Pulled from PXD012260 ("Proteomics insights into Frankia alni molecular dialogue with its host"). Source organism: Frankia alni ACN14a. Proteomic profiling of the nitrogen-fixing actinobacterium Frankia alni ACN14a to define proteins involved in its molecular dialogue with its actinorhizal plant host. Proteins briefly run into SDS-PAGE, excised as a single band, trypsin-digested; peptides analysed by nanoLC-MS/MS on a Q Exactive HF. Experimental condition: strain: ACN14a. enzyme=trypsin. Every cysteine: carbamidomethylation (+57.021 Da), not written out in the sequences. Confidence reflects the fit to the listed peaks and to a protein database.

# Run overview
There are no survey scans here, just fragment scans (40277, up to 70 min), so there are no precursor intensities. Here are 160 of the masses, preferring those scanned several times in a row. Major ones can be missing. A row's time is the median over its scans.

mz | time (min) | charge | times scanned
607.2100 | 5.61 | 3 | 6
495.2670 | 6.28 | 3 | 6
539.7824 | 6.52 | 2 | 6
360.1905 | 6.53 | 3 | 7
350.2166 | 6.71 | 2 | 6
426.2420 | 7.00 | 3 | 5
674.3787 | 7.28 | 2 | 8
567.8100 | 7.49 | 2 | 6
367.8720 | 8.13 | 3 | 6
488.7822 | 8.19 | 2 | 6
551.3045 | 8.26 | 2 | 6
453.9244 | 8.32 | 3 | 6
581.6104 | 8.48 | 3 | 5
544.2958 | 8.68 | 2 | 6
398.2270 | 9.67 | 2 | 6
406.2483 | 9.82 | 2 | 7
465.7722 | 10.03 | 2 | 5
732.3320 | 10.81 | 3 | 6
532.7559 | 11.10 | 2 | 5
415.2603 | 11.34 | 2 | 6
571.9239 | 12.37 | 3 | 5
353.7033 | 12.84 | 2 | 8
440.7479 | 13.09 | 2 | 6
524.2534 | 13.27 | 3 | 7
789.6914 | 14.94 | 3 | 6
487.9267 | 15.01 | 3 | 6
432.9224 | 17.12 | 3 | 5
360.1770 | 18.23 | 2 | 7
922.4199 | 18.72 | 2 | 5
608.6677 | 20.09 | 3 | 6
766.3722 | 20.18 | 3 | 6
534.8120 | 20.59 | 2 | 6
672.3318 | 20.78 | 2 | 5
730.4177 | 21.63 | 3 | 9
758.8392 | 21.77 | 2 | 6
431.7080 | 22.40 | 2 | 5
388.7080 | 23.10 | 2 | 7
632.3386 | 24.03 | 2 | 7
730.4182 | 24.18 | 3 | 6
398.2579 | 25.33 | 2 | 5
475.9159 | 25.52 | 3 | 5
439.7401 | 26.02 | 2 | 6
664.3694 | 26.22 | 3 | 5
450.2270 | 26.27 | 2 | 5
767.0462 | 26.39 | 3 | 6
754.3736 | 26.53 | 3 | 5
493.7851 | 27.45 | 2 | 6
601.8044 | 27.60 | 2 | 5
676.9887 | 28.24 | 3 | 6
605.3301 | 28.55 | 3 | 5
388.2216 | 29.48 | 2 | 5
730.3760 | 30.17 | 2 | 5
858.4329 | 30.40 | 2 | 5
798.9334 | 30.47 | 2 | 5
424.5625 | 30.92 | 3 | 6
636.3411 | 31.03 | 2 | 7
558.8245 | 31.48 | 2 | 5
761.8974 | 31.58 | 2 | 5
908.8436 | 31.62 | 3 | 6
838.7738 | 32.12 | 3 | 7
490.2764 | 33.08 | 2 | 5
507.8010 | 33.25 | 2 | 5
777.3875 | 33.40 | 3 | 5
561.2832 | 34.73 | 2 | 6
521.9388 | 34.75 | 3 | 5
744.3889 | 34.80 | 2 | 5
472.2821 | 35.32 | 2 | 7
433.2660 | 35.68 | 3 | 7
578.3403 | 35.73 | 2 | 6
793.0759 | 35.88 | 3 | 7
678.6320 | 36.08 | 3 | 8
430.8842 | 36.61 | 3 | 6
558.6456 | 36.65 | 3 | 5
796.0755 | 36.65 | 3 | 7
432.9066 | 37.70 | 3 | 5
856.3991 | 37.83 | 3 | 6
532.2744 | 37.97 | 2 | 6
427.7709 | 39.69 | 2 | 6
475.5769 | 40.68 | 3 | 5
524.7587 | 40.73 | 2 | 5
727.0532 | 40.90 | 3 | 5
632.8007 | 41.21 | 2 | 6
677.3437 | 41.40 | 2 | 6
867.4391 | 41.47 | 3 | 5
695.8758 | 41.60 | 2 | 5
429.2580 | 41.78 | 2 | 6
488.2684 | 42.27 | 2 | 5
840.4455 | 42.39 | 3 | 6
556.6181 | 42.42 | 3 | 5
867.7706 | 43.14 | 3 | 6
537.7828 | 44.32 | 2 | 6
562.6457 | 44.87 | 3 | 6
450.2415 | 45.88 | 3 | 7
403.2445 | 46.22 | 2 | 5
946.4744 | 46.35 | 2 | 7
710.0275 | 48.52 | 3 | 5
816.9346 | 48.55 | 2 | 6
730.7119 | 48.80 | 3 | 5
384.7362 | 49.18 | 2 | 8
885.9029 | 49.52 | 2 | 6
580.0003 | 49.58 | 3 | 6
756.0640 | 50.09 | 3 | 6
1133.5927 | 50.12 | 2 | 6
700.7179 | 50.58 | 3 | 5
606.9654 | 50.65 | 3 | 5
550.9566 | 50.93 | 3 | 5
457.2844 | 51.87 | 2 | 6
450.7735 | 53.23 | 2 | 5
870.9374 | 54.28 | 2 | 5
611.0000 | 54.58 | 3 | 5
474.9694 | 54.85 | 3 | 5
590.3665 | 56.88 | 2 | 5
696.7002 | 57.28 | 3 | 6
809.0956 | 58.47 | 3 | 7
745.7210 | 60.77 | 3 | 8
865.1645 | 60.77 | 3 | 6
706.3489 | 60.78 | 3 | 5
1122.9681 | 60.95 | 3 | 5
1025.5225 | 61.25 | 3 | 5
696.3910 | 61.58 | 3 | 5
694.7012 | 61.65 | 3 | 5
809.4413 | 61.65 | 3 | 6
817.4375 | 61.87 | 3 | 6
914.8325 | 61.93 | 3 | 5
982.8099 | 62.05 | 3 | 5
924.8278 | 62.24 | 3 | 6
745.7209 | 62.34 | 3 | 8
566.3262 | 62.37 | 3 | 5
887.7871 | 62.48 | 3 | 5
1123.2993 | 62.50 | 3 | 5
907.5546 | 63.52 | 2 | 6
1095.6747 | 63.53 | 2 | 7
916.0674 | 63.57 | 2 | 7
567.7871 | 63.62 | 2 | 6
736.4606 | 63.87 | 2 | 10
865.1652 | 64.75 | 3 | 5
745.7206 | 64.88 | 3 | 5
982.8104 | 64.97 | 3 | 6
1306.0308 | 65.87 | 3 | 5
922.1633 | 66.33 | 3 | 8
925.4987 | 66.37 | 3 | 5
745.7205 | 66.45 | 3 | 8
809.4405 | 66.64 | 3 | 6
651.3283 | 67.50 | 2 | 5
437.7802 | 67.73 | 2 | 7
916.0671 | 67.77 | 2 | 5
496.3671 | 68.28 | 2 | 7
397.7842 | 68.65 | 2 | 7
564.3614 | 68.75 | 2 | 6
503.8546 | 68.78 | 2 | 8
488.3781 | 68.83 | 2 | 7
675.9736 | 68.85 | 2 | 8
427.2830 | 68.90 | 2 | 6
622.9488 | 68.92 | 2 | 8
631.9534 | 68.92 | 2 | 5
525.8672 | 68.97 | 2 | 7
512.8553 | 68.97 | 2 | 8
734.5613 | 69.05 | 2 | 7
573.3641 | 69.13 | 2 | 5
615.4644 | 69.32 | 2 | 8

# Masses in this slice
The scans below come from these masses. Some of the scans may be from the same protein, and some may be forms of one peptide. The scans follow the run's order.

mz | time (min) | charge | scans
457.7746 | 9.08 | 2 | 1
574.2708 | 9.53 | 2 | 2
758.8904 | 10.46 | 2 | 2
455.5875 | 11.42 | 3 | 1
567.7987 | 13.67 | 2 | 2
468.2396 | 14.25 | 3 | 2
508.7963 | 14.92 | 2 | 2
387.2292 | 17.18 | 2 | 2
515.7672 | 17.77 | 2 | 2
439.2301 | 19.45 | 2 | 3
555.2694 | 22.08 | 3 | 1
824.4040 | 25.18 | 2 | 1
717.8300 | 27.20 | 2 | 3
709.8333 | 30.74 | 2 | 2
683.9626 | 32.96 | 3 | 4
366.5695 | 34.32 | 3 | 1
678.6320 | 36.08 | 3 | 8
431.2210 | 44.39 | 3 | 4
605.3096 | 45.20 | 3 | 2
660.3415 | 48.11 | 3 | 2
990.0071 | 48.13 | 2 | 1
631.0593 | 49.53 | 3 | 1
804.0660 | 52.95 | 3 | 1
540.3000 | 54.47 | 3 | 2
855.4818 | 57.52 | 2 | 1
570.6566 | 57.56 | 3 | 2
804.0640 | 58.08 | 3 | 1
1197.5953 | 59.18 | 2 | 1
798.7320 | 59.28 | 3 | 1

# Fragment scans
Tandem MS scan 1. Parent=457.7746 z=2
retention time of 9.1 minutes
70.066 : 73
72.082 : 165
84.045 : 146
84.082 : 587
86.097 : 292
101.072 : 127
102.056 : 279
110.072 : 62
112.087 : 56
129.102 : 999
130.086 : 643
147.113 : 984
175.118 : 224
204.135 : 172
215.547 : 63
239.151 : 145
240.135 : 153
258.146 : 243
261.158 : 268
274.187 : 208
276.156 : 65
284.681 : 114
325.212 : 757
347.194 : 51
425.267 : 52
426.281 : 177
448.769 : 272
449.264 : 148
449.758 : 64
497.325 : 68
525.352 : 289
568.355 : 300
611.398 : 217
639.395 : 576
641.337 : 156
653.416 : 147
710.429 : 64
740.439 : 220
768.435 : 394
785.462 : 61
Peak identities:
72.082 immonium V
84.045 immonium E-H2O
84.082 immonium K-NH3
86.097 immonium L/I
101.072 immonium Q
102.056 immonium E
112.087 immonium R-NH3
129.102 y_1-H2O
130.086 y_1-NH3
147.113 y_1
239.151 b_2-NH3
258.146 y_2-H2O
276.156 y_2
284.681 b_5²⁺
347.194 y_3
448.769 parent-H2O²⁺
449.264 parent-NH3²⁺
497.325 b_4
568.355 b_5
611.398 a_6
639.395 b_6
740.439 a_7
768.435 b_7
Best candidate: VRQLAAEK (prob. 98%)
Further peaks fit a co-eluting peptide: RVVAVQGGK, charge 2, m/z 457.28; its peaks: y_2 204.135, y_3 261.158, b_4 426.281, b_5 525.352, b_7 710.429

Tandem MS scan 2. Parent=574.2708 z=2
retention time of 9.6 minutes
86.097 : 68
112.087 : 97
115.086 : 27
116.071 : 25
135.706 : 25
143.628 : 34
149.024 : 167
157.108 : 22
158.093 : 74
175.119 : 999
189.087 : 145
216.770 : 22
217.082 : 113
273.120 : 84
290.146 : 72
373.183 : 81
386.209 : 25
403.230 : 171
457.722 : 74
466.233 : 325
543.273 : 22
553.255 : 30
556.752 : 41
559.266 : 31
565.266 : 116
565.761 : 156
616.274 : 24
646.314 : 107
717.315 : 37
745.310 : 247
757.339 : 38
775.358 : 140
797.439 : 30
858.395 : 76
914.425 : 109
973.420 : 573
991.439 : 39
Peak identities:
86.097 immonium L/I
112.087 immonium R-NH3
157.108 y_1-H2O
158.093 y_1-NH3
175.119 y_1
189.087 a_2
217.082 b_2
273.120 y_2-NH3
290.146 y_2
373.183 b_3
403.230 y_3
457.722 y_7-NH3²⁺
466.233 y_7²⁺
565.266 parent-H2O²⁺
565.761 parent-NH3²⁺
616.274 b_5
646.314 y_5
717.315 a_6
745.310 b_6
775.358 y_6
858.395 b_7
914.425 y_7-NH3
973.420 b_8
Best candidate: SERENELDR (prob. 99%)

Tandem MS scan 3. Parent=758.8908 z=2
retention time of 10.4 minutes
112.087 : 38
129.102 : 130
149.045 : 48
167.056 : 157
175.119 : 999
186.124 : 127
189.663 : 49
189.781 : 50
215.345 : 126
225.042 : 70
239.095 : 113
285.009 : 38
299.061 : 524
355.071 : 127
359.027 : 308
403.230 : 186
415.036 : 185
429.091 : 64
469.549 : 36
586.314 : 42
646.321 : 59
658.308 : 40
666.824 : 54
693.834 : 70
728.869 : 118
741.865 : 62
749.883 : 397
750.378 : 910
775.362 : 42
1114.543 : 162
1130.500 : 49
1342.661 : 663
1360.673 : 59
Relative to scan 2, this peptide measures about 369.24 Da heavier. The peaks in common include scan 2's y_1, y_3, y_5 and y_6. Shifted by that mass: scan 2's b_2 to 586.314 (b_6 here), b_6 to 1114.543 (b_10 here), b_8 to 1342.661 (b_12 here).
Peak identities:
112.087 immonium R-NH3
175.119 y_1
186.124 GK internal
403.230 y_3
586.314 b_6
646.321 y_5
658.308 y_11-NH3²⁺
666.824 y_11²⁺
693.834 y_12-NH3²⁺
749.883 parent-H2O²⁺
750.378 parent-NH3²⁺
775.362 y_6
1114.543 b_10
1130.500 y_9-NH3
1342.661 b_12
Best candidate: IAGKSERENELDR (prob. 99%)

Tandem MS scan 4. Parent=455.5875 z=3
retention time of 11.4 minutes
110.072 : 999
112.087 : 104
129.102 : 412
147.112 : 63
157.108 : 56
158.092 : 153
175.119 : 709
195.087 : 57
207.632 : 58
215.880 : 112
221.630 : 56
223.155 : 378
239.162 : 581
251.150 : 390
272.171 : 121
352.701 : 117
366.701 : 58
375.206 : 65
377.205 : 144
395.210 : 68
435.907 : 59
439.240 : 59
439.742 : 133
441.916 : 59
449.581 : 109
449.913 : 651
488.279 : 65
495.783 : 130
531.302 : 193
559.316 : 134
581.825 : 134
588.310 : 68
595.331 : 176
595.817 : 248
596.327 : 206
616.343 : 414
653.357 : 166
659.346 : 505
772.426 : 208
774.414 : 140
Peak identities:
110.072 immonium H
112.087 immonium R-NH3
157.108 b_2²⁺
158.092 y_1-NH3
175.119 y_1
195.087 GH internal
221.630 b_3²⁺
366.701 b_6-NH3²⁺
375.206 b_6²⁺
377.205 y_7²⁺
395.210 b_7-NH3²⁺
439.240 b_8²⁺
449.581 parent-H2O³⁺
449.913 parent-NH3³⁺
488.279 y_4
495.783 b_9²⁺
531.302 b_10²⁺
559.316 y_5
595.331 b_5-NH3
595.817 b_11²⁺
616.343 y_6
Best candidate: RREIGHGALAER (prob. 99%)

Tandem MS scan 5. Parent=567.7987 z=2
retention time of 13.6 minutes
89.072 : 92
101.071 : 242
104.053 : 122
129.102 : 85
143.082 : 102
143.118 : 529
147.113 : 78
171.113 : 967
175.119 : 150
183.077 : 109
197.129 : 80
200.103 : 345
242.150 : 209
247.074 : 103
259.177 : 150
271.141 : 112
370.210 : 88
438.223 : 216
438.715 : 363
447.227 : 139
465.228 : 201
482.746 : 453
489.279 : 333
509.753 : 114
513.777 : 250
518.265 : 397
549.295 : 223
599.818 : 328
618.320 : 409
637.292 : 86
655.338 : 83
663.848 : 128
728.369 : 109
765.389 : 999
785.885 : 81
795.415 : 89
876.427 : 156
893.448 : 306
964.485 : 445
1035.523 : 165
Peak identities:
101.071 immonium Q
129.102 y_1-H2O
143.082 AA internal
143.118 a_2
147.113 y_1
171.113 b_2
200.103 AQ internal
242.150 b_3
271.141 AAQ internal
370.210 b_4
438.223 y_7-H2O²⁺
438.715 y_7-NH3²⁺
447.227 y_7²⁺
482.746 y_8²⁺
489.279 y_4
509.753 y_9-NH3²⁺
518.265 y_9²⁺
618.320 y_5
765.389 y_6
876.427 y_7-NH3
893.448 y_7
964.485 y_8
1035.523 y_9
Best candidate: VAAQFEGREK (prob. 99%)

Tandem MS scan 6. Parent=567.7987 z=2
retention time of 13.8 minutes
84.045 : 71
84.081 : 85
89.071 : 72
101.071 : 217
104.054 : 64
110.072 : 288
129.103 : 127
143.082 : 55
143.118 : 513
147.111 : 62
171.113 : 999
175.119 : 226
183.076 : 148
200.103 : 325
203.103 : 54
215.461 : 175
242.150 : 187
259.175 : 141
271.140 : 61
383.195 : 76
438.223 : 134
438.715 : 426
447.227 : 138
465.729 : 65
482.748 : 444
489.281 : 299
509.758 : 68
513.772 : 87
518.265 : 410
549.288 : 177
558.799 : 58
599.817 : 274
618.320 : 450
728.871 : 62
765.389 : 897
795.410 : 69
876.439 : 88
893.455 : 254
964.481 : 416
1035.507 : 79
Same precursor as scan 5 and at about the same time. Shared peaks include that scan's y_5, y_6, y_7, y_7²⁺, y_8, y_8²⁺, y_9 and y_9²⁺.
Peak identities:
84.045 immonium E-H2O
84.081 immonium K-NH3
101.071 immonium Q
129.103 y_1-H2O
143.082 AA internal
143.118 a_2
147.111 y_1
171.113 b_2
200.103 AQ internal
242.150 b_3
271.140 AAQ internal
383.195 y_6²⁺
438.223 y_7-H2O²⁺
438.715 y_7-NH3²⁺
447.227 y_7²⁺
482.748 y_8²⁺
489.281 y_4
509.758 y_9-NH3²⁺
518.265 y_9²⁺
558.799 parent-H2O²⁺
618.320 y_5
765.389 y_6
893.455 y_7
964.481 y_8
1035.507 y_9
Best candidate: VAAQFEGREK (prob. 99%)

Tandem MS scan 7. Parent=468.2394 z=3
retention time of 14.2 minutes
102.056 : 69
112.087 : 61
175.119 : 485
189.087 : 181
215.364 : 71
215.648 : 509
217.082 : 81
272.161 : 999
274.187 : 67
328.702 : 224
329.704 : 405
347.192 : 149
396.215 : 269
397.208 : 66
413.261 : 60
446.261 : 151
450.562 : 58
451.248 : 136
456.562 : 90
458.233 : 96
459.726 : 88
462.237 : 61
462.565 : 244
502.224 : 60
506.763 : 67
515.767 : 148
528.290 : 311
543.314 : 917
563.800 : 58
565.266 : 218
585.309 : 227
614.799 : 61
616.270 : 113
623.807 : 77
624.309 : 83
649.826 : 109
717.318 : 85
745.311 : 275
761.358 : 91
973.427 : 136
Compared with scan 2, the neutral mass is about 255.17 Da heavier. The peaks in common include that scan's b_2, b_5, b_6, b_8 and y_1.
Peak identities:
102.056 immonium E
112.087 immonium R-NH3
175.119 y_1
189.087 a_2
215.648 y_3²⁺
217.082 b_2
274.187 y_2
329.704 y_5²⁺
396.215 y_9³⁺
413.261 y_3-NH3
451.248 y_7²⁺
462.237 parent-H2O³⁺
462.565 parent-NH3³⁺
502.224 b_4
506.763 y_8-H2O²⁺
515.767 y_8²⁺
528.290 y_4-NH3
565.266 b_9²⁺
585.309 y_9-NH3²⁺
614.799 b_10²⁺
616.270 b_5
649.826 y_10-NH3²⁺
717.318 a_6
745.311 b_6
973.427 b_8
Best candidate: SERENELDRVR (prob. 99%)

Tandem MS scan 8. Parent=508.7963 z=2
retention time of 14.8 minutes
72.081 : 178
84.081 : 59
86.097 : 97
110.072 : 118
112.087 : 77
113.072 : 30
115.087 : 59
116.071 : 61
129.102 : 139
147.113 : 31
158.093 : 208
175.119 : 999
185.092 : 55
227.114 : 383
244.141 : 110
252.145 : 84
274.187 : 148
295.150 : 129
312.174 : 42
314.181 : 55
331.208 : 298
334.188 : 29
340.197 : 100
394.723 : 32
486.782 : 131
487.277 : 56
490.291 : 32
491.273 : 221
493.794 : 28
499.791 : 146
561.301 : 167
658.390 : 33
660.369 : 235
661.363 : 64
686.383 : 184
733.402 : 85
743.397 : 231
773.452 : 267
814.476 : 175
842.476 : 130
Peak identities:
72.081 immonium V
86.097 immonium L/I
112.087 immonium R-NH3
158.093 y_1-NH3
175.119 y_1
227.114 b_2-NH3
244.141 b_2
274.187 y_2
314.181 y_3-NH3
331.208 y_3
340.197 b_3-NH3
499.791 parent-H2O²⁺
561.301 y_5
658.390 a_6
660.369 y_6
686.383 b_6
743.397 b_7
773.452 y_7
814.476 a_8
842.476 b_8
Best candidate: SRIVTEGVR (prob. 99%)

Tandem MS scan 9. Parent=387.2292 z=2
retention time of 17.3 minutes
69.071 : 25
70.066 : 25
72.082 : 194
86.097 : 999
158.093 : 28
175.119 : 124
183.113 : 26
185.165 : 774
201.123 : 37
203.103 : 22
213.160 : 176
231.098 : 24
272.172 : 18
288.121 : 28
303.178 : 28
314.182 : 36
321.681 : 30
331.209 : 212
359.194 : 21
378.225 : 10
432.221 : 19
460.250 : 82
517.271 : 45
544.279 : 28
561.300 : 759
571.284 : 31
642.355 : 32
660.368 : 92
Compared with scan 8, the neutral mass is about 243.13 Da lighter. Shared peaks include that scan's y_1, y_3, y_5 and y_6.
Peak identities:
72.082 immonium V
86.097 immonium L/I
158.093 y_1-NH3
175.119 y_1
183.113 VT-H2O internal
185.165 a_2
201.123 VT internal
203.103 TE-CO internal
213.160 b_2
231.098 TE internal
288.121 TEG internal
314.182 y_3-NH3
321.681 y_6-H2O²⁺
331.209 y_3
378.225 parent-H2O²⁺
460.250 y_4
561.300 y_5
642.355 y_6-H2O
660.368 y_6
Best candidate: IVTEGVR (prob. 99%)

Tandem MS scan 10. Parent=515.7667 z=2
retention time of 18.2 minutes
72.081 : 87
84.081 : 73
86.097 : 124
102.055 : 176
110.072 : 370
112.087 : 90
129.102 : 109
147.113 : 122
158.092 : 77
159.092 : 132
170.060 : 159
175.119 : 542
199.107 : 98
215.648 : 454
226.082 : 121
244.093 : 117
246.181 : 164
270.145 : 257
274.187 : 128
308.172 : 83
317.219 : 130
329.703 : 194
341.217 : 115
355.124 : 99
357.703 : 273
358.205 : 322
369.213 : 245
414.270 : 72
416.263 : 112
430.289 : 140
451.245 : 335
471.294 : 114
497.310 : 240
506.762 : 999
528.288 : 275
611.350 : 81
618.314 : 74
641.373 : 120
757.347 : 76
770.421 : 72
Against scan 7, the neutral mass is about 372.18 Da lighter. Recurring here: scan 7's y_1, y_2, y_5²⁺ and y_7²⁺. Moved by the same mass: that scan's b_5 to 244.093 (b_2 here).
Peak identities:
72.081 immonium V
86.097 immonium L/I
102.055 a_1
112.087 immonium R-NH3
158.092 y_1-NH3
175.119 y_1
226.082 b_2-H2O
244.093 b_2
274.187 y_2
329.703 y_5²⁺
355.124 b_3-H2O
430.289 y_3
451.245 y_7²⁺
506.762 parent-H2O²⁺
528.288 y_4-NH3
641.373 y_5-NH3
757.347 b_6
770.421 y_6-NH3
Best candidate: ENELDRVR (prob. 99%)

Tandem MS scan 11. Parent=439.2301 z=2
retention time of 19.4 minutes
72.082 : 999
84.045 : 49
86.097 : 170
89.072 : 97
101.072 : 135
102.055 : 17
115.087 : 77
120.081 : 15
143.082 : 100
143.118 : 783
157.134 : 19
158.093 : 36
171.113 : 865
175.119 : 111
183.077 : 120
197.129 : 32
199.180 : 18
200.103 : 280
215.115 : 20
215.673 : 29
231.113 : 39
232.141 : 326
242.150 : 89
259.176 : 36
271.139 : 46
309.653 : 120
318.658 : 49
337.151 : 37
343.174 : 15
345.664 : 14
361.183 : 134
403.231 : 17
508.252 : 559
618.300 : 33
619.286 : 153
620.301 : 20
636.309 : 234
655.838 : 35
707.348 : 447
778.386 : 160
Compared with scan 5, this peptide measures about 257.14 Da lighter. Shared peaks include that scan's b_2 and b_3. Shifted by that mass, divided by the ion's charge: that scan's y_4 to 232.141 (y_2 here), y_5 to 361.183 (y_3 here), y_6 to 508.252 (y_4 here), y_7 to 636.309 (y_5 here), y_7²⁺ to 318.658 (y_5²⁺ here).
Peak identities:
72.082 immonium V
84.045 immonium E-H2O
101.072 immonium Q
102.055 immonium E
115.087 AA-CO internal
120.081 immonium F
143.082 AA internal
143.118 a_2
158.093 y_1-NH3
171.113 b_2
175.119 y_1
200.103 AQ internal
215.115 y_2-NH3
232.141 y_2
242.150 b_3
271.139 AAQ internal
309.653 y_5-H2O²⁺
318.658 y_5²⁺
343.174 y_3-H2O
345.664 y_6-NH3²⁺
361.183 y_3
508.252 y_4
618.300 y_5-H2O
619.286 y_5-NH3
636.309 y_5
707.348 y_6
778.386 y_7
Best candidate: VAAQFEGR (prob. 99%)

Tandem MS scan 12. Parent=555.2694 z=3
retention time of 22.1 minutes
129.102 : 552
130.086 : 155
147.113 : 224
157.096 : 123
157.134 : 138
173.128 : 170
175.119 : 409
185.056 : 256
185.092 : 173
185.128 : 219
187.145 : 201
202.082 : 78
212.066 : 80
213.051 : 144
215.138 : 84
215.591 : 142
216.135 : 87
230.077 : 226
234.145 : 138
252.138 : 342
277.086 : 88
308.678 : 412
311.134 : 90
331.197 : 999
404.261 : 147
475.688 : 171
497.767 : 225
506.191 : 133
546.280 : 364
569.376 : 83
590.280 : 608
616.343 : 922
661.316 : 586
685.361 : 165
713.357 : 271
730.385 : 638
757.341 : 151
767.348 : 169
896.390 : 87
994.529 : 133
Peak identities:
129.102 y_1-H2O
130.086 y_1-NH3
147.113 y_1
277.086 b_2
308.678 y_5²⁺
404.261 y_3
506.191 b_4
616.343 y_5
685.361 y_12-H2O²⁺
713.357 y_6-NH3
730.385 y_6
757.341 b_7-CH4SO
Best candidate: M(+15.99)EQTVDTLNPDRTK (prob. 90%)

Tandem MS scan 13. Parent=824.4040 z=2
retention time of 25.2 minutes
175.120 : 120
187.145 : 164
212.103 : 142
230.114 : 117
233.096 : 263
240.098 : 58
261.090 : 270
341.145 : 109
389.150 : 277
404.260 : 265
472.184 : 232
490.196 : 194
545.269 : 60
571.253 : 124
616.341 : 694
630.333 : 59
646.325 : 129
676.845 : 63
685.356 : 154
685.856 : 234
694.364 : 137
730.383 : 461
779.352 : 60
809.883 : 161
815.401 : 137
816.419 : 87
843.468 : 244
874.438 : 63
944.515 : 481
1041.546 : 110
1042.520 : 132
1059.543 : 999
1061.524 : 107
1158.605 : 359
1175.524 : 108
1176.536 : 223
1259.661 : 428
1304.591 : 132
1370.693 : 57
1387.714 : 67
Relative to scan 12, the neutral mass is about 15.99 Da lighter. The peaks in common include scan 12's y_3, y_5 and y_6. Shifted by that mass: scan 12's b_2 to 261.090, b_4 to 490.196.
Peak identities:
212.103 NP internal
230.114 QT internal
233.096 a_2
261.090 b_2
389.150 b_3
404.260 y_3
472.184 b_4-H2O
490.196 b_4
571.253 b_5-H2O
616.341 y_5
630.333 y_11²⁺
685.356 y_12-H2O²⁺
685.856 y_12-H2O²⁺ M+1
694.364 y_12²⁺
730.383 y_6
815.401 parent-H2O²⁺
843.468 y_7
944.515 y_8
1042.520 y_9-NH3
1059.543 y_9
1158.605 y_10
1259.661 y_11
1370.693 y_12-NH3
1387.714 y_12
Best candidate: MEQTVDTLNPDRTK (prob. 99%)

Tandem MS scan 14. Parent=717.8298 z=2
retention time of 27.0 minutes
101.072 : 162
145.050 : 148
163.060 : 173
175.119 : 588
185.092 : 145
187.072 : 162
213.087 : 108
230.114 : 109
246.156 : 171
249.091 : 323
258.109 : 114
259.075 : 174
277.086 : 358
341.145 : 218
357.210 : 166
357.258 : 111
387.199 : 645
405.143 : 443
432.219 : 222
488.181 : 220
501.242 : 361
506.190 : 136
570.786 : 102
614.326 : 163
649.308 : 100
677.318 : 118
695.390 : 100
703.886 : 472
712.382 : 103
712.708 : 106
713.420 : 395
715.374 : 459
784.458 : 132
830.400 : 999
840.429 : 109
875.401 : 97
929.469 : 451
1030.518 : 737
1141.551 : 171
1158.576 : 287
Relative to scan 12, the neutral mass is about 229.14 Da lighter. Shared peaks include that scan's b_2 and b_4. Shifted by that mass: scan 12's y_3 to 175.119 (y_1 here), y_5 to 387.199 (y_3 here), y_6 to 501.242 (y_4 here).
Peak identities:
101.072 immonium Q
175.119 y_1
213.087 b_2-CH4SO
230.114 QT internal
249.091 a_2
258.109 EQ internal
259.075 b_2-H2O
277.086 b_2
341.145 b_3-CH4SO
387.199 y_3
405.143 b_3
488.181 b_4-H2O
501.242 y_4
506.190 b_4
570.786 y_10-H2O²⁺
614.326 y_5
715.374 y_6
830.400 y_7
929.469 y_8
1030.518 y_9
1141.551 y_10-NH3
1158.576 y_10
Best candidate: M(+15.99)EQTVDTLNPDR (prob. 99%)

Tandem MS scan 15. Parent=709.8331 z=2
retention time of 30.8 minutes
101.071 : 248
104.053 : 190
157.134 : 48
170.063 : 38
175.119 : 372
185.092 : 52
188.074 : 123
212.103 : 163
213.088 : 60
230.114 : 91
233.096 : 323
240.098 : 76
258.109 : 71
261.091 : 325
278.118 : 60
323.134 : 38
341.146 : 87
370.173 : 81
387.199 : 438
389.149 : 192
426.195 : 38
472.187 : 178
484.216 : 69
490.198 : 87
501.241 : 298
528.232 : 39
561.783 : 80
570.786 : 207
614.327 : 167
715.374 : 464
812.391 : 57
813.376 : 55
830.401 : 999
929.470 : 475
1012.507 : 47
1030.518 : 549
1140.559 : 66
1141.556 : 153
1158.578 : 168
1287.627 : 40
Compared with scan 14, this peptide measures about 15.99 Da lighter. Shared peaks include that scan's y_3, y_4, y_5, y_6, y_7, y_8, y_9 and y_10. Moved by the same mass: that scan's b_2 to 261.091, b_3 to 389.149, b_4 to 490.198.
Peak identities:
101.071 immonium Q
104.053 immonium M
175.119 y_1
185.092 PD-CO internal
212.103 NP internal
213.088 PD internal
230.114 QT internal
233.096 a_2
240.098 EQ-H2O internal
258.109 EQ internal
261.091 b_2
370.173 y_3-NH3
387.199 y_3
389.149 b_3
472.187 b_4-H2O
484.216 y_4-NH3
490.198 b_4
501.241 y_4
570.786 y_10-H2O²⁺
614.327 y_5
715.374 y_6
812.391 y_7-H2O
813.376 y_7-NH3
830.401 y_7
929.470 y_8
1012.507 y_9-H2O
1030.518 y_9
1140.559 y_10-H2O
1141.556 y_10-NH3
1158.578 y_10
1287.627 y_11
Best candidate: MEQTVDTLNPDR (prob. 99%)

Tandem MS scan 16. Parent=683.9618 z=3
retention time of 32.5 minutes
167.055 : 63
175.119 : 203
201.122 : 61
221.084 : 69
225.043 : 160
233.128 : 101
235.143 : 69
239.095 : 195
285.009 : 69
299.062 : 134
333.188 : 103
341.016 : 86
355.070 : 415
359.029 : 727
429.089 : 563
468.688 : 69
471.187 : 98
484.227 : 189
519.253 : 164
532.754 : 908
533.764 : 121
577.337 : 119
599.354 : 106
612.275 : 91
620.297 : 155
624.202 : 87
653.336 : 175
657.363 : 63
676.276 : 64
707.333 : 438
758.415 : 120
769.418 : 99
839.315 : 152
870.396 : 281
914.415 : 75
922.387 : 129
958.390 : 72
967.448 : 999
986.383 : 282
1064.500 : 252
Peak identities:
175.119 y_1
333.188 y_3
484.227 y_9²⁺
519.253 y_5
532.754 y_10²⁺
620.297 y_6
707.333 y_7
839.315 b_6
870.396 y_8
922.387 b_7-CH4SO
958.390 a_7
967.448 y_9
986.383 b_7
1064.500 y_10
Best candidate: YM(+15.99)HNYNFPPYSTGETGR (prob. 99%)

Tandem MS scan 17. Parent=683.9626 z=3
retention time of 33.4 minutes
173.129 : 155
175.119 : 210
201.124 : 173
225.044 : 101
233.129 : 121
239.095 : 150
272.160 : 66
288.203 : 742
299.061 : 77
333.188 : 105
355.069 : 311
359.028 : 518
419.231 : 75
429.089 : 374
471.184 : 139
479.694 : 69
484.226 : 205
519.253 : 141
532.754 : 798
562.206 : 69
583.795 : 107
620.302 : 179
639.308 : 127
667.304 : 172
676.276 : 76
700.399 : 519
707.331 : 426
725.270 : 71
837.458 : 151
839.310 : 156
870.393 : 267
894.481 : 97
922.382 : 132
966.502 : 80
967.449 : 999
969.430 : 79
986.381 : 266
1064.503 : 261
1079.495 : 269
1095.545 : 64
Same precursor as scan 16. Shared peaks include scan 16's y_5, y_6, y_7, y_8, y_9, y_9²⁺, y_10 and y_10²⁺.
Peak identities:
175.119 y_1
333.188 y_3
484.226 y_9²⁺
519.253 y_5
532.754 y_10²⁺
562.206 b_4
620.302 y_6
707.331 y_7
725.270 b_5
839.310 b_6
870.393 y_8
922.382 b_7-CH4SO
967.449 y_9
986.381 b_7
1064.503 y_10
Best candidate: YM(+15.99)HNYNFPPYSTGETGR (prob. 99%)

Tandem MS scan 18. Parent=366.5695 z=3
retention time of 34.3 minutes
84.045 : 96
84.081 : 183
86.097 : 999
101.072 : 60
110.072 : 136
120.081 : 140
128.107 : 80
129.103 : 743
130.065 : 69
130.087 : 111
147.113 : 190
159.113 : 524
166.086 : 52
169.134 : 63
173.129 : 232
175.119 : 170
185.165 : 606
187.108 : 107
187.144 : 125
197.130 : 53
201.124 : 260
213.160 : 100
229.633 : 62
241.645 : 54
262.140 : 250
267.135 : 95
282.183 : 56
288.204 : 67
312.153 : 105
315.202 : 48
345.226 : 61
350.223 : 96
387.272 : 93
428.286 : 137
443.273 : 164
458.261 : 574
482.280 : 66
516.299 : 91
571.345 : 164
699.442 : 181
Peak identities:
84.081 immonium K-NH3
86.097 immonium L/I
129.103 y_1-H2O
130.087 y_1-NH3
147.113 y_1
159.113 SV-CO internal
169.134 PV-CO internal
173.129 IS-CO internal
185.165 a_2
187.108 SV internal
197.130 PV internal
201.124 IS internal
213.160 b_2
229.633 y_4²⁺
262.140 y_2
282.183 b_3-H2O
312.153 PVD internal
315.202 SVK internal
350.223 y_6²⁺
428.286 ISVK internal
443.273 y_8²⁺
458.261 y_4
571.345 y_5
699.442 y_6
Best candidate: VISVKIPVDK (prob. 99%)

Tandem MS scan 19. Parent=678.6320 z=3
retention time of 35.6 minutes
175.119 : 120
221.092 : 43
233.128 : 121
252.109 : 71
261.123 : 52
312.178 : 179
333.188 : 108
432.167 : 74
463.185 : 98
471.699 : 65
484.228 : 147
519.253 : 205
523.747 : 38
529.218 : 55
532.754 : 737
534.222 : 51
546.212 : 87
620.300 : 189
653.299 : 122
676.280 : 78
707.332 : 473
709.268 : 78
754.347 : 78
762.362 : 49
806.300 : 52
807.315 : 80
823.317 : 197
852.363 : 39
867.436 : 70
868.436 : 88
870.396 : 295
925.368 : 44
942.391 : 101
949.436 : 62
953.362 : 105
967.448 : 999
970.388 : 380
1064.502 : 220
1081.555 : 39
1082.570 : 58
Against scan 16, this peptide measures about 15.99 Da lighter. Shared peaks include that scan's y_5, y_6, y_7, y_8, y_9, y_9²⁺, y_10 and y_10²⁺. Moved by the same mass: that scan's b_6 to 823.317, b_7 to 970.388.
Peak identities:
175.119 y_1
233.128 PY-CO internal
252.109 HN internal
261.123 PY internal
333.188 y_3
432.167 b_3
484.228 y_9²⁺
519.253 y_5
523.747 y_10-H2O²⁺
529.218 HNYN internal
532.754 y_10²⁺
534.222 b_8²⁺
546.212 b_4
620.300 y_6
707.332 y_7
806.300 b_6-NH3
823.317 b_6
870.396 y_8
942.391 a_7
949.436 y_9-H2O
953.362 b_7-NH3
967.448 y_9
970.388 b_7
1064.502 y_10
Best candidate: YMHNYNFPPYSTGETGR (prob. 99%)

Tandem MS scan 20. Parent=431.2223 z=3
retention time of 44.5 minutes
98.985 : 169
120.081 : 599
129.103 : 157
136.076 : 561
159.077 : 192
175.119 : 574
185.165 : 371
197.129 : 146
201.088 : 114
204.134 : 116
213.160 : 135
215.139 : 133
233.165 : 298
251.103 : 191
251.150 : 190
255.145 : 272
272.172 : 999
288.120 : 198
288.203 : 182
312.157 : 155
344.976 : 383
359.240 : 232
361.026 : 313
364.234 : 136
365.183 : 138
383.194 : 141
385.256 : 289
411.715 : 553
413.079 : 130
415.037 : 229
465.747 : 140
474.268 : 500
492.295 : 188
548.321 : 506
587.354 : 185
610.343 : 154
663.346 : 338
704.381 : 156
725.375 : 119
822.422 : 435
Peak identities:
136.076 immonium Y
175.119 y_1
215.139 a_2
255.145 y_2-NH3
272.172 y_2
288.120 SAE internal
312.157 b_3-H2O
383.194 b_4-H2O
385.256 y_3
548.321 y_4
663.346 y_5
Best candidate: ELSAEVDYIPR (prob. 99%)

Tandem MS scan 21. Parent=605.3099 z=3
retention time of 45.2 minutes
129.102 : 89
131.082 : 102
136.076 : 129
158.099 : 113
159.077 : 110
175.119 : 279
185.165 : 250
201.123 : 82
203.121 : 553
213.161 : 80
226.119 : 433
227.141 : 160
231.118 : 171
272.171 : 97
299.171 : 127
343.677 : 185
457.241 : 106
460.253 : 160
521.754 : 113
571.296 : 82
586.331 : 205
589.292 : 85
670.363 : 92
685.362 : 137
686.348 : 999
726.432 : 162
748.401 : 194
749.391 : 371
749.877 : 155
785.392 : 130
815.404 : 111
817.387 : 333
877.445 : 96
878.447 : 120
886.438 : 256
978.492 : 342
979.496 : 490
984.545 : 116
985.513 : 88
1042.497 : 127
Peak identities:
131.082 a_2
159.077 b_2
175.119 y_1
299.171 AIN internal
343.677 y_6²⁺
457.241 b_5
460.253 y_4
589.292 y_5
686.348 y_6
Best candidate: SAINAIANPQM(+15.99)PEVGER with an M+1 precursor (prob. 60%) / SAINAIANP(+15.99)QMPEVGER with an M+1 precursor (prob. 10%)

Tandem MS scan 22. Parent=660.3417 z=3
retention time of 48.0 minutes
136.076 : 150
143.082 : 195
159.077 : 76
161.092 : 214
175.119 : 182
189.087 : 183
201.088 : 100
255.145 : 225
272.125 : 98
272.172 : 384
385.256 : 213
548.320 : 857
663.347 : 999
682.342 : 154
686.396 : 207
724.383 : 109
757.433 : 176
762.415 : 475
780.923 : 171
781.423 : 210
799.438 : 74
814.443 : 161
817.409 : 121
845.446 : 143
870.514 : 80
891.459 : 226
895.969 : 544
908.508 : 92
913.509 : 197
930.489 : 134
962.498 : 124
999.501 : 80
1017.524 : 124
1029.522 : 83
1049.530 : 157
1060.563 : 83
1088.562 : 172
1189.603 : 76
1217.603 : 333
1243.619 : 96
Against scan 20, the neutral mass is about 687.36 Da heavier. Recurring here: that scan's y_1, y_2, y_3, y_4 and y_5.
Peak identities:
136.076 immonium Y
159.077 SA internal
161.092 a_2
175.119 y_1
189.087 b_2
201.088 AE internal
255.145 y_2-NH3
272.125 b_3-H2O
272.172 y_2
385.256 y_3
548.320 y_4
663.347 y_5
724.383 y_12²⁺
762.415 y_6
780.923 y_13²⁺
781.423 y_13²⁺ M+1
817.409 b_7
845.446 y_14²⁺
891.459 y_7
895.969 y_15²⁺
930.489 b_8
962.498 y_8
1017.524 b_9
1049.530 y_9
1060.563 a_10
1088.562 b_10
1189.603 a_11
1217.603 b_11
Best candidate: STTEIRELSAEVDYIPR (prob. 99%)

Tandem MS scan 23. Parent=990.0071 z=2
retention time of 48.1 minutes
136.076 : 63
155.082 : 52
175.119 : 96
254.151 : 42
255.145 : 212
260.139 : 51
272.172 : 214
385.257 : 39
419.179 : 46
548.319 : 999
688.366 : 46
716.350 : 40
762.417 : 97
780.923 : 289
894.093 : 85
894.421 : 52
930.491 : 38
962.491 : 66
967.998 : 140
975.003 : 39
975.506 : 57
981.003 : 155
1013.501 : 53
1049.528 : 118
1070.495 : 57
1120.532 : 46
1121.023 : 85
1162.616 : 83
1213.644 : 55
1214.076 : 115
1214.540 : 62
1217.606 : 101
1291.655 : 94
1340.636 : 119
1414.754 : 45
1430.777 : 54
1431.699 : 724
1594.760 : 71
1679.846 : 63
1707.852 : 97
Same neutral mass as scan 22, in a different charge state and at about the same time. Recurring here: that scan's y_1, y_2, y_3, y_4, y_6, y_8, y_9 and y_13²⁺.
Peak identities:
136.076 immonium Y
175.119 y_1
255.145 y_2-NH3
272.172 y_2
385.257 y_3
419.179 b_4
548.319 y_4
688.366 b_6
716.350 b_13²⁺
762.417 y_6
780.923 y_13²⁺
930.491 b_8
962.491 y_8
981.003 parent-H2O²⁺
1049.528 y_9
1162.616 y_10
1217.606 b_11
1291.655 y_11
1431.699 b_13
1594.760 b_14
1679.846 a_15
1707.852 b_15
Best candidate: STTEIRELSAEVDYIPR (prob. 99%)

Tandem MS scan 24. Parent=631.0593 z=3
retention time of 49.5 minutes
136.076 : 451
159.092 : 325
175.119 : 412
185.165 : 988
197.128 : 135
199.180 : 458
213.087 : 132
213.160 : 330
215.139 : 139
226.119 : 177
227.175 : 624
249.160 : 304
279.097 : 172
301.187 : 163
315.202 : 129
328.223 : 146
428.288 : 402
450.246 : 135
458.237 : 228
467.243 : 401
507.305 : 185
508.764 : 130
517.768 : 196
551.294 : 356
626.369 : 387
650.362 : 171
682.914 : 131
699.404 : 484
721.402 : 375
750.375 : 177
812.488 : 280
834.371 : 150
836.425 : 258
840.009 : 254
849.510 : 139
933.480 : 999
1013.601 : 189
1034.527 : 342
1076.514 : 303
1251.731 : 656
Against scan 18, this peptide measures about 793.47 Da heavier. Recurring here: scan 18's b_2. Moved by the same mass, divided by the ion's charge: that scan's y_4 to 1251.731 (y_12 here), y_4²⁺ to 626.369 (y_12²⁺ here), y_8²⁺ to 840.009 (y_16²⁺ here).
Peak identities:
185.165 a_2
213.160 b_2
301.187 y_3
315.202 SVK internal
428.288 ISVK internal
626.369 y_12²⁺
682.914 y_13²⁺
699.404 y_7
812.488 y_8
840.009 y_16²⁺
1251.731 y_12
Best candidate: VISVKIPVDKIGEVIGPK (prob. 90%)
Further peaks fit a co-eluting peptide: ILTPDAVTGFAR, charge 2, m/z 630.85; its peaks: y_1 175.119, b_2 227.175, b_3 328.223, y_4 450.246, y_5 551.294, y_6 650.362, y_7 721.402, y_8 836.425, y_9 933.480, y_10 1034.527

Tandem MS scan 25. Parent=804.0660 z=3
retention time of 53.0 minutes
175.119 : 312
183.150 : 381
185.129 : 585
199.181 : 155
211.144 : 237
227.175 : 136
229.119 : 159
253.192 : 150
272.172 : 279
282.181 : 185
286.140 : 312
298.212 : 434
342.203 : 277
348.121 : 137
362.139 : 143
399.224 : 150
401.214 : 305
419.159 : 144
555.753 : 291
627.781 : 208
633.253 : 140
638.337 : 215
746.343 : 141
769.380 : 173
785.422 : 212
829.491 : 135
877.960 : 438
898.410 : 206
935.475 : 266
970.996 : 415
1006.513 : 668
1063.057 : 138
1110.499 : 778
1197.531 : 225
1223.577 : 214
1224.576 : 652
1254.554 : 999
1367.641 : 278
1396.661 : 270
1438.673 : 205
Peak identities:
175.119 y_1
185.129 b_2
199.181 IL-CO internal
227.175 IL internal
229.119 LD internal
272.172 y_2
298.212 b_3
342.203 ILD internal
348.121 M(+15.99)AE internal
362.139 DVM(+15.99) internal
419.159 M(+15.99)AEA internal
555.753 y_10²⁺
627.781 y_12²⁺
638.337 y_6
769.380 y_7
1110.499 y_10
1197.531 y_11
1254.554 y_12
1367.641 y_13
1438.673 y_14
Best candidate: LAILDVM(+15.99)AEAIGSPDEMSAHAPR (prob. 99%)

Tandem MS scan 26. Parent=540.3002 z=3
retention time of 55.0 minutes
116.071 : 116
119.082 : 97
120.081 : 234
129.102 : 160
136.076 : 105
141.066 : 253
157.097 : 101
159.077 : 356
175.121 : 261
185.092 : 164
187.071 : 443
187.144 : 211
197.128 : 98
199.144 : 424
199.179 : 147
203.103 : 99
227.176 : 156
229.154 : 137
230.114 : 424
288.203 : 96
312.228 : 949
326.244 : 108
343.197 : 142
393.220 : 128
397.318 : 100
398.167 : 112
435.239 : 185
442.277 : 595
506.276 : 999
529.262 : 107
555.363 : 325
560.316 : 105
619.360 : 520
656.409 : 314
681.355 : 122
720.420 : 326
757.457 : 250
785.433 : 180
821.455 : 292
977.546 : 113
Peak identities:
159.077 a_2
175.121 y_1
187.071 b_2
288.203 y_2
343.197 TQI internal
398.167 b_4-H2O
435.239 y_3
442.277 y_4-CH4SO
506.276 y_4
529.262 b_5
555.363 y_5-CH4SO
619.360 y_5
656.409 y_6-CH4SO
681.355 b_7-H2O
757.457 y_7-CH4SO
821.455 y_7
977.546 y_9
Best candidate: GETQILGVTTLAM(+15.99)LR (prob. 99%)

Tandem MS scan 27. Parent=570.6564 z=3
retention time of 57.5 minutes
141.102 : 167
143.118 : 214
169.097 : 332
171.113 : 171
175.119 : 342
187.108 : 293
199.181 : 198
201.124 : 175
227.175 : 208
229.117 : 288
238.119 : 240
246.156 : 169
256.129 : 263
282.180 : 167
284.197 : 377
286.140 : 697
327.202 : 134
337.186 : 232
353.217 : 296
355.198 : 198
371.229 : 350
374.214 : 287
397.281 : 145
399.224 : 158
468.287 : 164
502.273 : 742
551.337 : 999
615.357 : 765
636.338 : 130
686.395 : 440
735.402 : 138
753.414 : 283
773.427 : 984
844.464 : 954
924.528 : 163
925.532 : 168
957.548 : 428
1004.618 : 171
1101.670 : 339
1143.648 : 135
Peak identities:
141.102 PA-CO internal
143.118 GI-CO internal
169.097 PA internal
171.113 GI internal
175.119 y_1
187.108 SV internal
201.124 a_2
229.117 b_2
238.119 PAS-H2O internal
246.156 y_2
256.129 PAS internal
282.180 IPA internal
284.197 VLA internal
286.140 b_3
355.198 PASV internal
371.229 a_4
374.214 y_3
399.224 b_4
502.273 y_4
615.357 y_5
636.338 b_7-H2O
686.395 y_6
735.402 b_8-H2O
753.414 b_8
773.427 y_7
844.464 y_8
957.548 y_9
1143.648 y_11
Best candidate: LDGIPASVLASALQQAR (prob. 99%)

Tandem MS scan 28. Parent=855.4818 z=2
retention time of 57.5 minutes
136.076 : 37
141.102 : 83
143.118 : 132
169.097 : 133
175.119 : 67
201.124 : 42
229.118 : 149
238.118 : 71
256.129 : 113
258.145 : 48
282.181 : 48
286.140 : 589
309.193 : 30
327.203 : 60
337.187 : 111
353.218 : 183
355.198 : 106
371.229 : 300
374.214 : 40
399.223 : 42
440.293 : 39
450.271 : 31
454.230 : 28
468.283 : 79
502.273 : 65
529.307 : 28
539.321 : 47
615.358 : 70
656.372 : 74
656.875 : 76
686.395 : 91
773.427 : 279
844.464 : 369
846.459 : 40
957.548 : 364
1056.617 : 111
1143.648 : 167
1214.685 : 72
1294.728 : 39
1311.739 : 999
Same neutral mass as scan 27, in a different charge state and at about the same time. The peaks in common include that scan's y_3, y_4, y_5, y_6, y_7, y_8, y_9 and y_11.
Peak identities:
141.102 PA-CO internal
169.097 PA internal
175.119 y_1
201.124 a_2
229.118 b_2
238.118 PAS-H2O internal
256.129 PAS internal
258.145 a_3
282.181 IPA internal
286.140 b_3
355.198 PASV internal
371.229 a_4
374.214 y_3
399.223 b_4
468.283 PASVL internal
502.273 y_4
539.321 PASVLA internal
615.358 y_5
656.372 y_13²⁺
656.875 y_13²⁺ M+1
686.395 y_6
773.427 y_7
844.464 y_8
957.548 y_9
1056.617 y_10
1143.648 y_11
1214.685 y_12
1311.739 y_13
Best candidate: LDGIPASVLASALQQAR (prob. 99%)

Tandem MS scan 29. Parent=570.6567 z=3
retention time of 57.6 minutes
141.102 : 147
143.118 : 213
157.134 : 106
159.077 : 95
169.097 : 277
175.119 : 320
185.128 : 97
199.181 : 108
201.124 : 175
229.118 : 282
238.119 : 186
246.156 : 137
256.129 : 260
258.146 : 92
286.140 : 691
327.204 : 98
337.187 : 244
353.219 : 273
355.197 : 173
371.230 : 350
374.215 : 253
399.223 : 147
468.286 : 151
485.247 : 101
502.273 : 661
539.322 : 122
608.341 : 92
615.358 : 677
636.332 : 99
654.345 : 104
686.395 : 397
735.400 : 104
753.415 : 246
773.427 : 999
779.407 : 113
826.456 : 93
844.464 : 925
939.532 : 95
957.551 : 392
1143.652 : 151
The same neutral mass as scan 28, in a different charge state and at about the same time. Recurring here: that scan's y_3, y_4, y_5, y_6, y_7, y_8, y_9 and y_11.
Peak identities:
141.102 PA-CO internal
157.134 LA-CO internal
159.077 AS internal
169.097 PA internal
175.119 y_1
185.128 LA internal
201.124 a_2
229.118 b_2
238.119 PAS-H2O internal
246.156 y_2
256.129 PAS internal
258.146 a_3
286.140 b_3
355.197 PASV internal
371.230 a_4
374.215 y_3
399.223 b_4
485.247 y_4-NH3
502.273 y_4
539.322 PASVLA internal
615.358 y_5
636.332 b_7-H2O
654.345 b_7
686.395 y_6
735.400 b_8-H2O
753.415 b_8
773.427 y_7
826.456 y_8-H2O
844.464 y_8
939.532 y_9-H2O
957.551 y_9
1143.652 y_11
Best candidate: LDGIPASVLASALQQAR (prob. 99%)

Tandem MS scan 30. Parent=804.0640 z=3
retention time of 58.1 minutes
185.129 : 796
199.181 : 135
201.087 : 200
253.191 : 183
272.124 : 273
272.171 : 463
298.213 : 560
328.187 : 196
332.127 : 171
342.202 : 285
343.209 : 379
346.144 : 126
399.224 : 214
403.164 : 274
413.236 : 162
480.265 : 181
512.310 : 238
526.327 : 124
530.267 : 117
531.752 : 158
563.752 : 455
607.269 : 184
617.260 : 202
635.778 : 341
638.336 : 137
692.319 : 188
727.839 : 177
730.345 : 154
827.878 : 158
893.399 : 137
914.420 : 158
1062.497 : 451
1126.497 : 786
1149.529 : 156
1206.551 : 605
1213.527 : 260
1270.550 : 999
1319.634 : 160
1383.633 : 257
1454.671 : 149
Same precursor as scan 25, but 5 min later. A modification may sit on another residue here, which would move the fragments between the two sites. Shared peaks include that scan's b_2, b_3, y_2 and y_6.
Peak identities:
185.129 b_2
201.087 AE internal
272.124 AEA internal
272.171 y_2
298.213 b_3
328.187 LDV internal
332.127 MAE internal
342.202 ILD internal
343.209 y_3
346.144 DVM internal
403.164 MAEA internal
480.265 y_4
526.327 b_5
531.752 y_10-CH4SO²⁺
563.752 y_10²⁺
607.269 y_11²⁺
635.778 y_12²⁺
638.336 y_6
692.319 y_13²⁺
727.839 y_14²⁺
827.878 y_16²⁺
893.399 y_17²⁺
914.420 y_8
1062.497 y_10-CH4SO
1126.497 y_10
1149.529 y_11-CH4SO
1206.551 y_12-CH4SO
1213.527 y_11
1270.550 y_12
1319.634 y_13-CH4SO
1383.633 y_13
1454.671 y_14
Best candidate: LAILDVMAEAIGSPDEM(+15.99)SAHAPR (prob. 99%)

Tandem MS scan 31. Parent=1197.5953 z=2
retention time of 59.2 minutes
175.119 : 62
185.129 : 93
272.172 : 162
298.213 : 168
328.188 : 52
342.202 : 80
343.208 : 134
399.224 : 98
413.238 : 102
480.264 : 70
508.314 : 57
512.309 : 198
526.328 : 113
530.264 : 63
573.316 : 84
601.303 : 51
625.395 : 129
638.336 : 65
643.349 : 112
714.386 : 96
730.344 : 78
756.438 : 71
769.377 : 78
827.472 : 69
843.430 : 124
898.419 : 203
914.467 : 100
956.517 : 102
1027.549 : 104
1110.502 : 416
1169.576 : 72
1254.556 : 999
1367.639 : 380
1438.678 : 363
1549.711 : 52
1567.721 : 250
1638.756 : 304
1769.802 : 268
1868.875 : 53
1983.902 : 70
Relative to scan 30, this peptide measures about 15.99 Da lighter. Shared peaks include that scan's b_2, b_3, b_5, y_2, y_3, y_4 and y_6. Shifted by that mass: that scan's y_8 to 898.419, y_10 to 1110.502, y_12 to 1254.556, y_13 to 1367.639, y_14 to 1438.678.
Peak identities:
175.119 y_1
185.129 b_2
272.172 y_2
298.213 b_3
328.188 LDV internal
342.202 ILD internal
343.208 y_3
413.238 AILD internal
480.264 y_4
508.314 b_5-H2O
526.328 b_5
625.395 b_6
638.336 y_6
756.438 b_7
769.377 y_7
827.472 b_8
898.419 y_8
956.517 b_9
1027.549 b_10
1110.502 y_10
1254.556 y_12
1367.639 y_13
1438.678 y_14
1549.711 y_15-H2O
1567.721 y_15
1638.756 y_16
1769.802 y_17
1868.875 y_18
1983.902 y_19
Best candidate: LAILDVMAEAIGSPDEMSAHAPR (prob. 99%)

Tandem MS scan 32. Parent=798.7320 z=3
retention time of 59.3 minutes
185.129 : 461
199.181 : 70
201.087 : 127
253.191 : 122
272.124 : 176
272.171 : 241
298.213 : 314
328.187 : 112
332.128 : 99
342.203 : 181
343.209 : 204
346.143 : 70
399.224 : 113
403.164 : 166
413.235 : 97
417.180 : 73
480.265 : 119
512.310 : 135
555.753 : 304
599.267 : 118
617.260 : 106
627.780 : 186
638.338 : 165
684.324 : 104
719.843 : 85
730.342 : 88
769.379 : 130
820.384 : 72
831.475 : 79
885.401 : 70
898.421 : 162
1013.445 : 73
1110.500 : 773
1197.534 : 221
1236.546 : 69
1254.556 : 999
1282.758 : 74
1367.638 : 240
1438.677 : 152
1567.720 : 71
Same neutral mass as scan 31, at another charge and at about the same time. Recurring here: scan 31's y_6, y_7, y_8, y_10, y_12, y_13, y_14 and y_15.
Peak identities:
185.129 b_2
201.087 AE internal
272.124 AEA internal
272.171 y_2
298.213 b_3
328.187 LDV internal
332.128 MAE internal
342.203 ILD internal
343.209 y_3
346.143 DVM internal
403.164 MAEA internal
417.180 DVMA internal
480.265 y_4
555.753 y_10²⁺
599.267 y_11²⁺
627.780 y_12²⁺
638.338 y_6
684.324 y_13²⁺
719.843 y_14²⁺
769.379 y_7
885.401 y_17²⁺
898.421 y_8
1013.445 y_9
1110.500 y_10
1197.534 y_11
1236.546 y_12-H2O
1254.556 y_12
1367.638 y_13
1438.677 y_14
1567.720 y_15
Best candidate: LAILDVMAEAIGSPDEMSAHAPR (prob. 99%)

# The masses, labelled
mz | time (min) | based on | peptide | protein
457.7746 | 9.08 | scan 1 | VRQLAAEK | pnp
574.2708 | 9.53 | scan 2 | SERENELDR | pnp
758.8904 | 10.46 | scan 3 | IAGKSERENELDR | pnp
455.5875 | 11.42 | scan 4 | RREIGHGALAER | pnp
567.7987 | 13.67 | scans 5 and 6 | VAAQFEGREK | pnp
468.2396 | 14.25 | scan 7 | SERENELDRVR | pnp
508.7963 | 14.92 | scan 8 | SRIVTEGVR | pnp
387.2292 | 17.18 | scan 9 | IVTEGVR | pnp
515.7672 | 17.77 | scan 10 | ENELDRVR | pnp
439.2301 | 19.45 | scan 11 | VAAQFEGR | pnp
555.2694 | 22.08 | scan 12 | M(+15.99)EQTVDTLNPDRTK | pnp
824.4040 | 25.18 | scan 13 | MEQTVDTLNPDRTK | pnp
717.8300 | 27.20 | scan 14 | M(+15.99)EQTVDTLNPDR | pnp
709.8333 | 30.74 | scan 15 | MEQTVDTLNPDR | pnp
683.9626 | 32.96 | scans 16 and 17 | YM(+15.99)HNYNFPPYSTGETGR | pnp
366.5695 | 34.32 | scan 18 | VISVKIPVDK | pnp
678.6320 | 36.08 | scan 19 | YMHNYNFPPYSTGETGR | pnp
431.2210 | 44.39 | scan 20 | ELSAEVDYIPR | pnp
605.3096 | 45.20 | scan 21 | SAINAIANPQM(+15.99)PEVGER with an M+1 precursor (uncertain) | pnp, if the peptide is right
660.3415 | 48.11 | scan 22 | STTEIRELSAEVDYIPR | pnp
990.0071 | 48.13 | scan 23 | STTEIRELSAEVDYIPR | pnp
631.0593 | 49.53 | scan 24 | VISVKIPVDKIGEVIGPK | pnp
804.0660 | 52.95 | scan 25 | LAILDVM(+15.99)AEAIGSPDEMSAHAPR | pnp
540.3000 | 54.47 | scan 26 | GETQILGVTTLAM(+15.99)LR | pnp
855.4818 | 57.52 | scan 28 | LDGIPASVLASALQQAR | pnp
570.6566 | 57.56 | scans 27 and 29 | LDGIPASVLASALQQAR | pnp
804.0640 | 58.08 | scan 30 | LAILDVMAEAIGSPDEM(+15.99)SAHAPR | pnp
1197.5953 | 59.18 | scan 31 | LAILDVMAEAIGSPDEMSAHAPR | pnp
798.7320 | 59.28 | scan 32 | LAILDVMAEAIGSPDEMSAHAPR | pnp

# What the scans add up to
- Scans 1, 2, 3, 4, 5, 6, 7, 8, 9, 10, 11, 12, 13, 14, 15, 16, 17, 18, 19, 20, 22, 23, 24, 25, 26, 27, 28, 29, 30, 31 and 32: 20 peptides of Polyribonucleotide nucleotidyltransferase (pnp, Q0RDT1). These scans cover residues 285-315, 331-339, 344-360, 370-398, 400-416, 422-433, 535-551 and 555-595 of its 729 residues. Scan 21 may belong here too.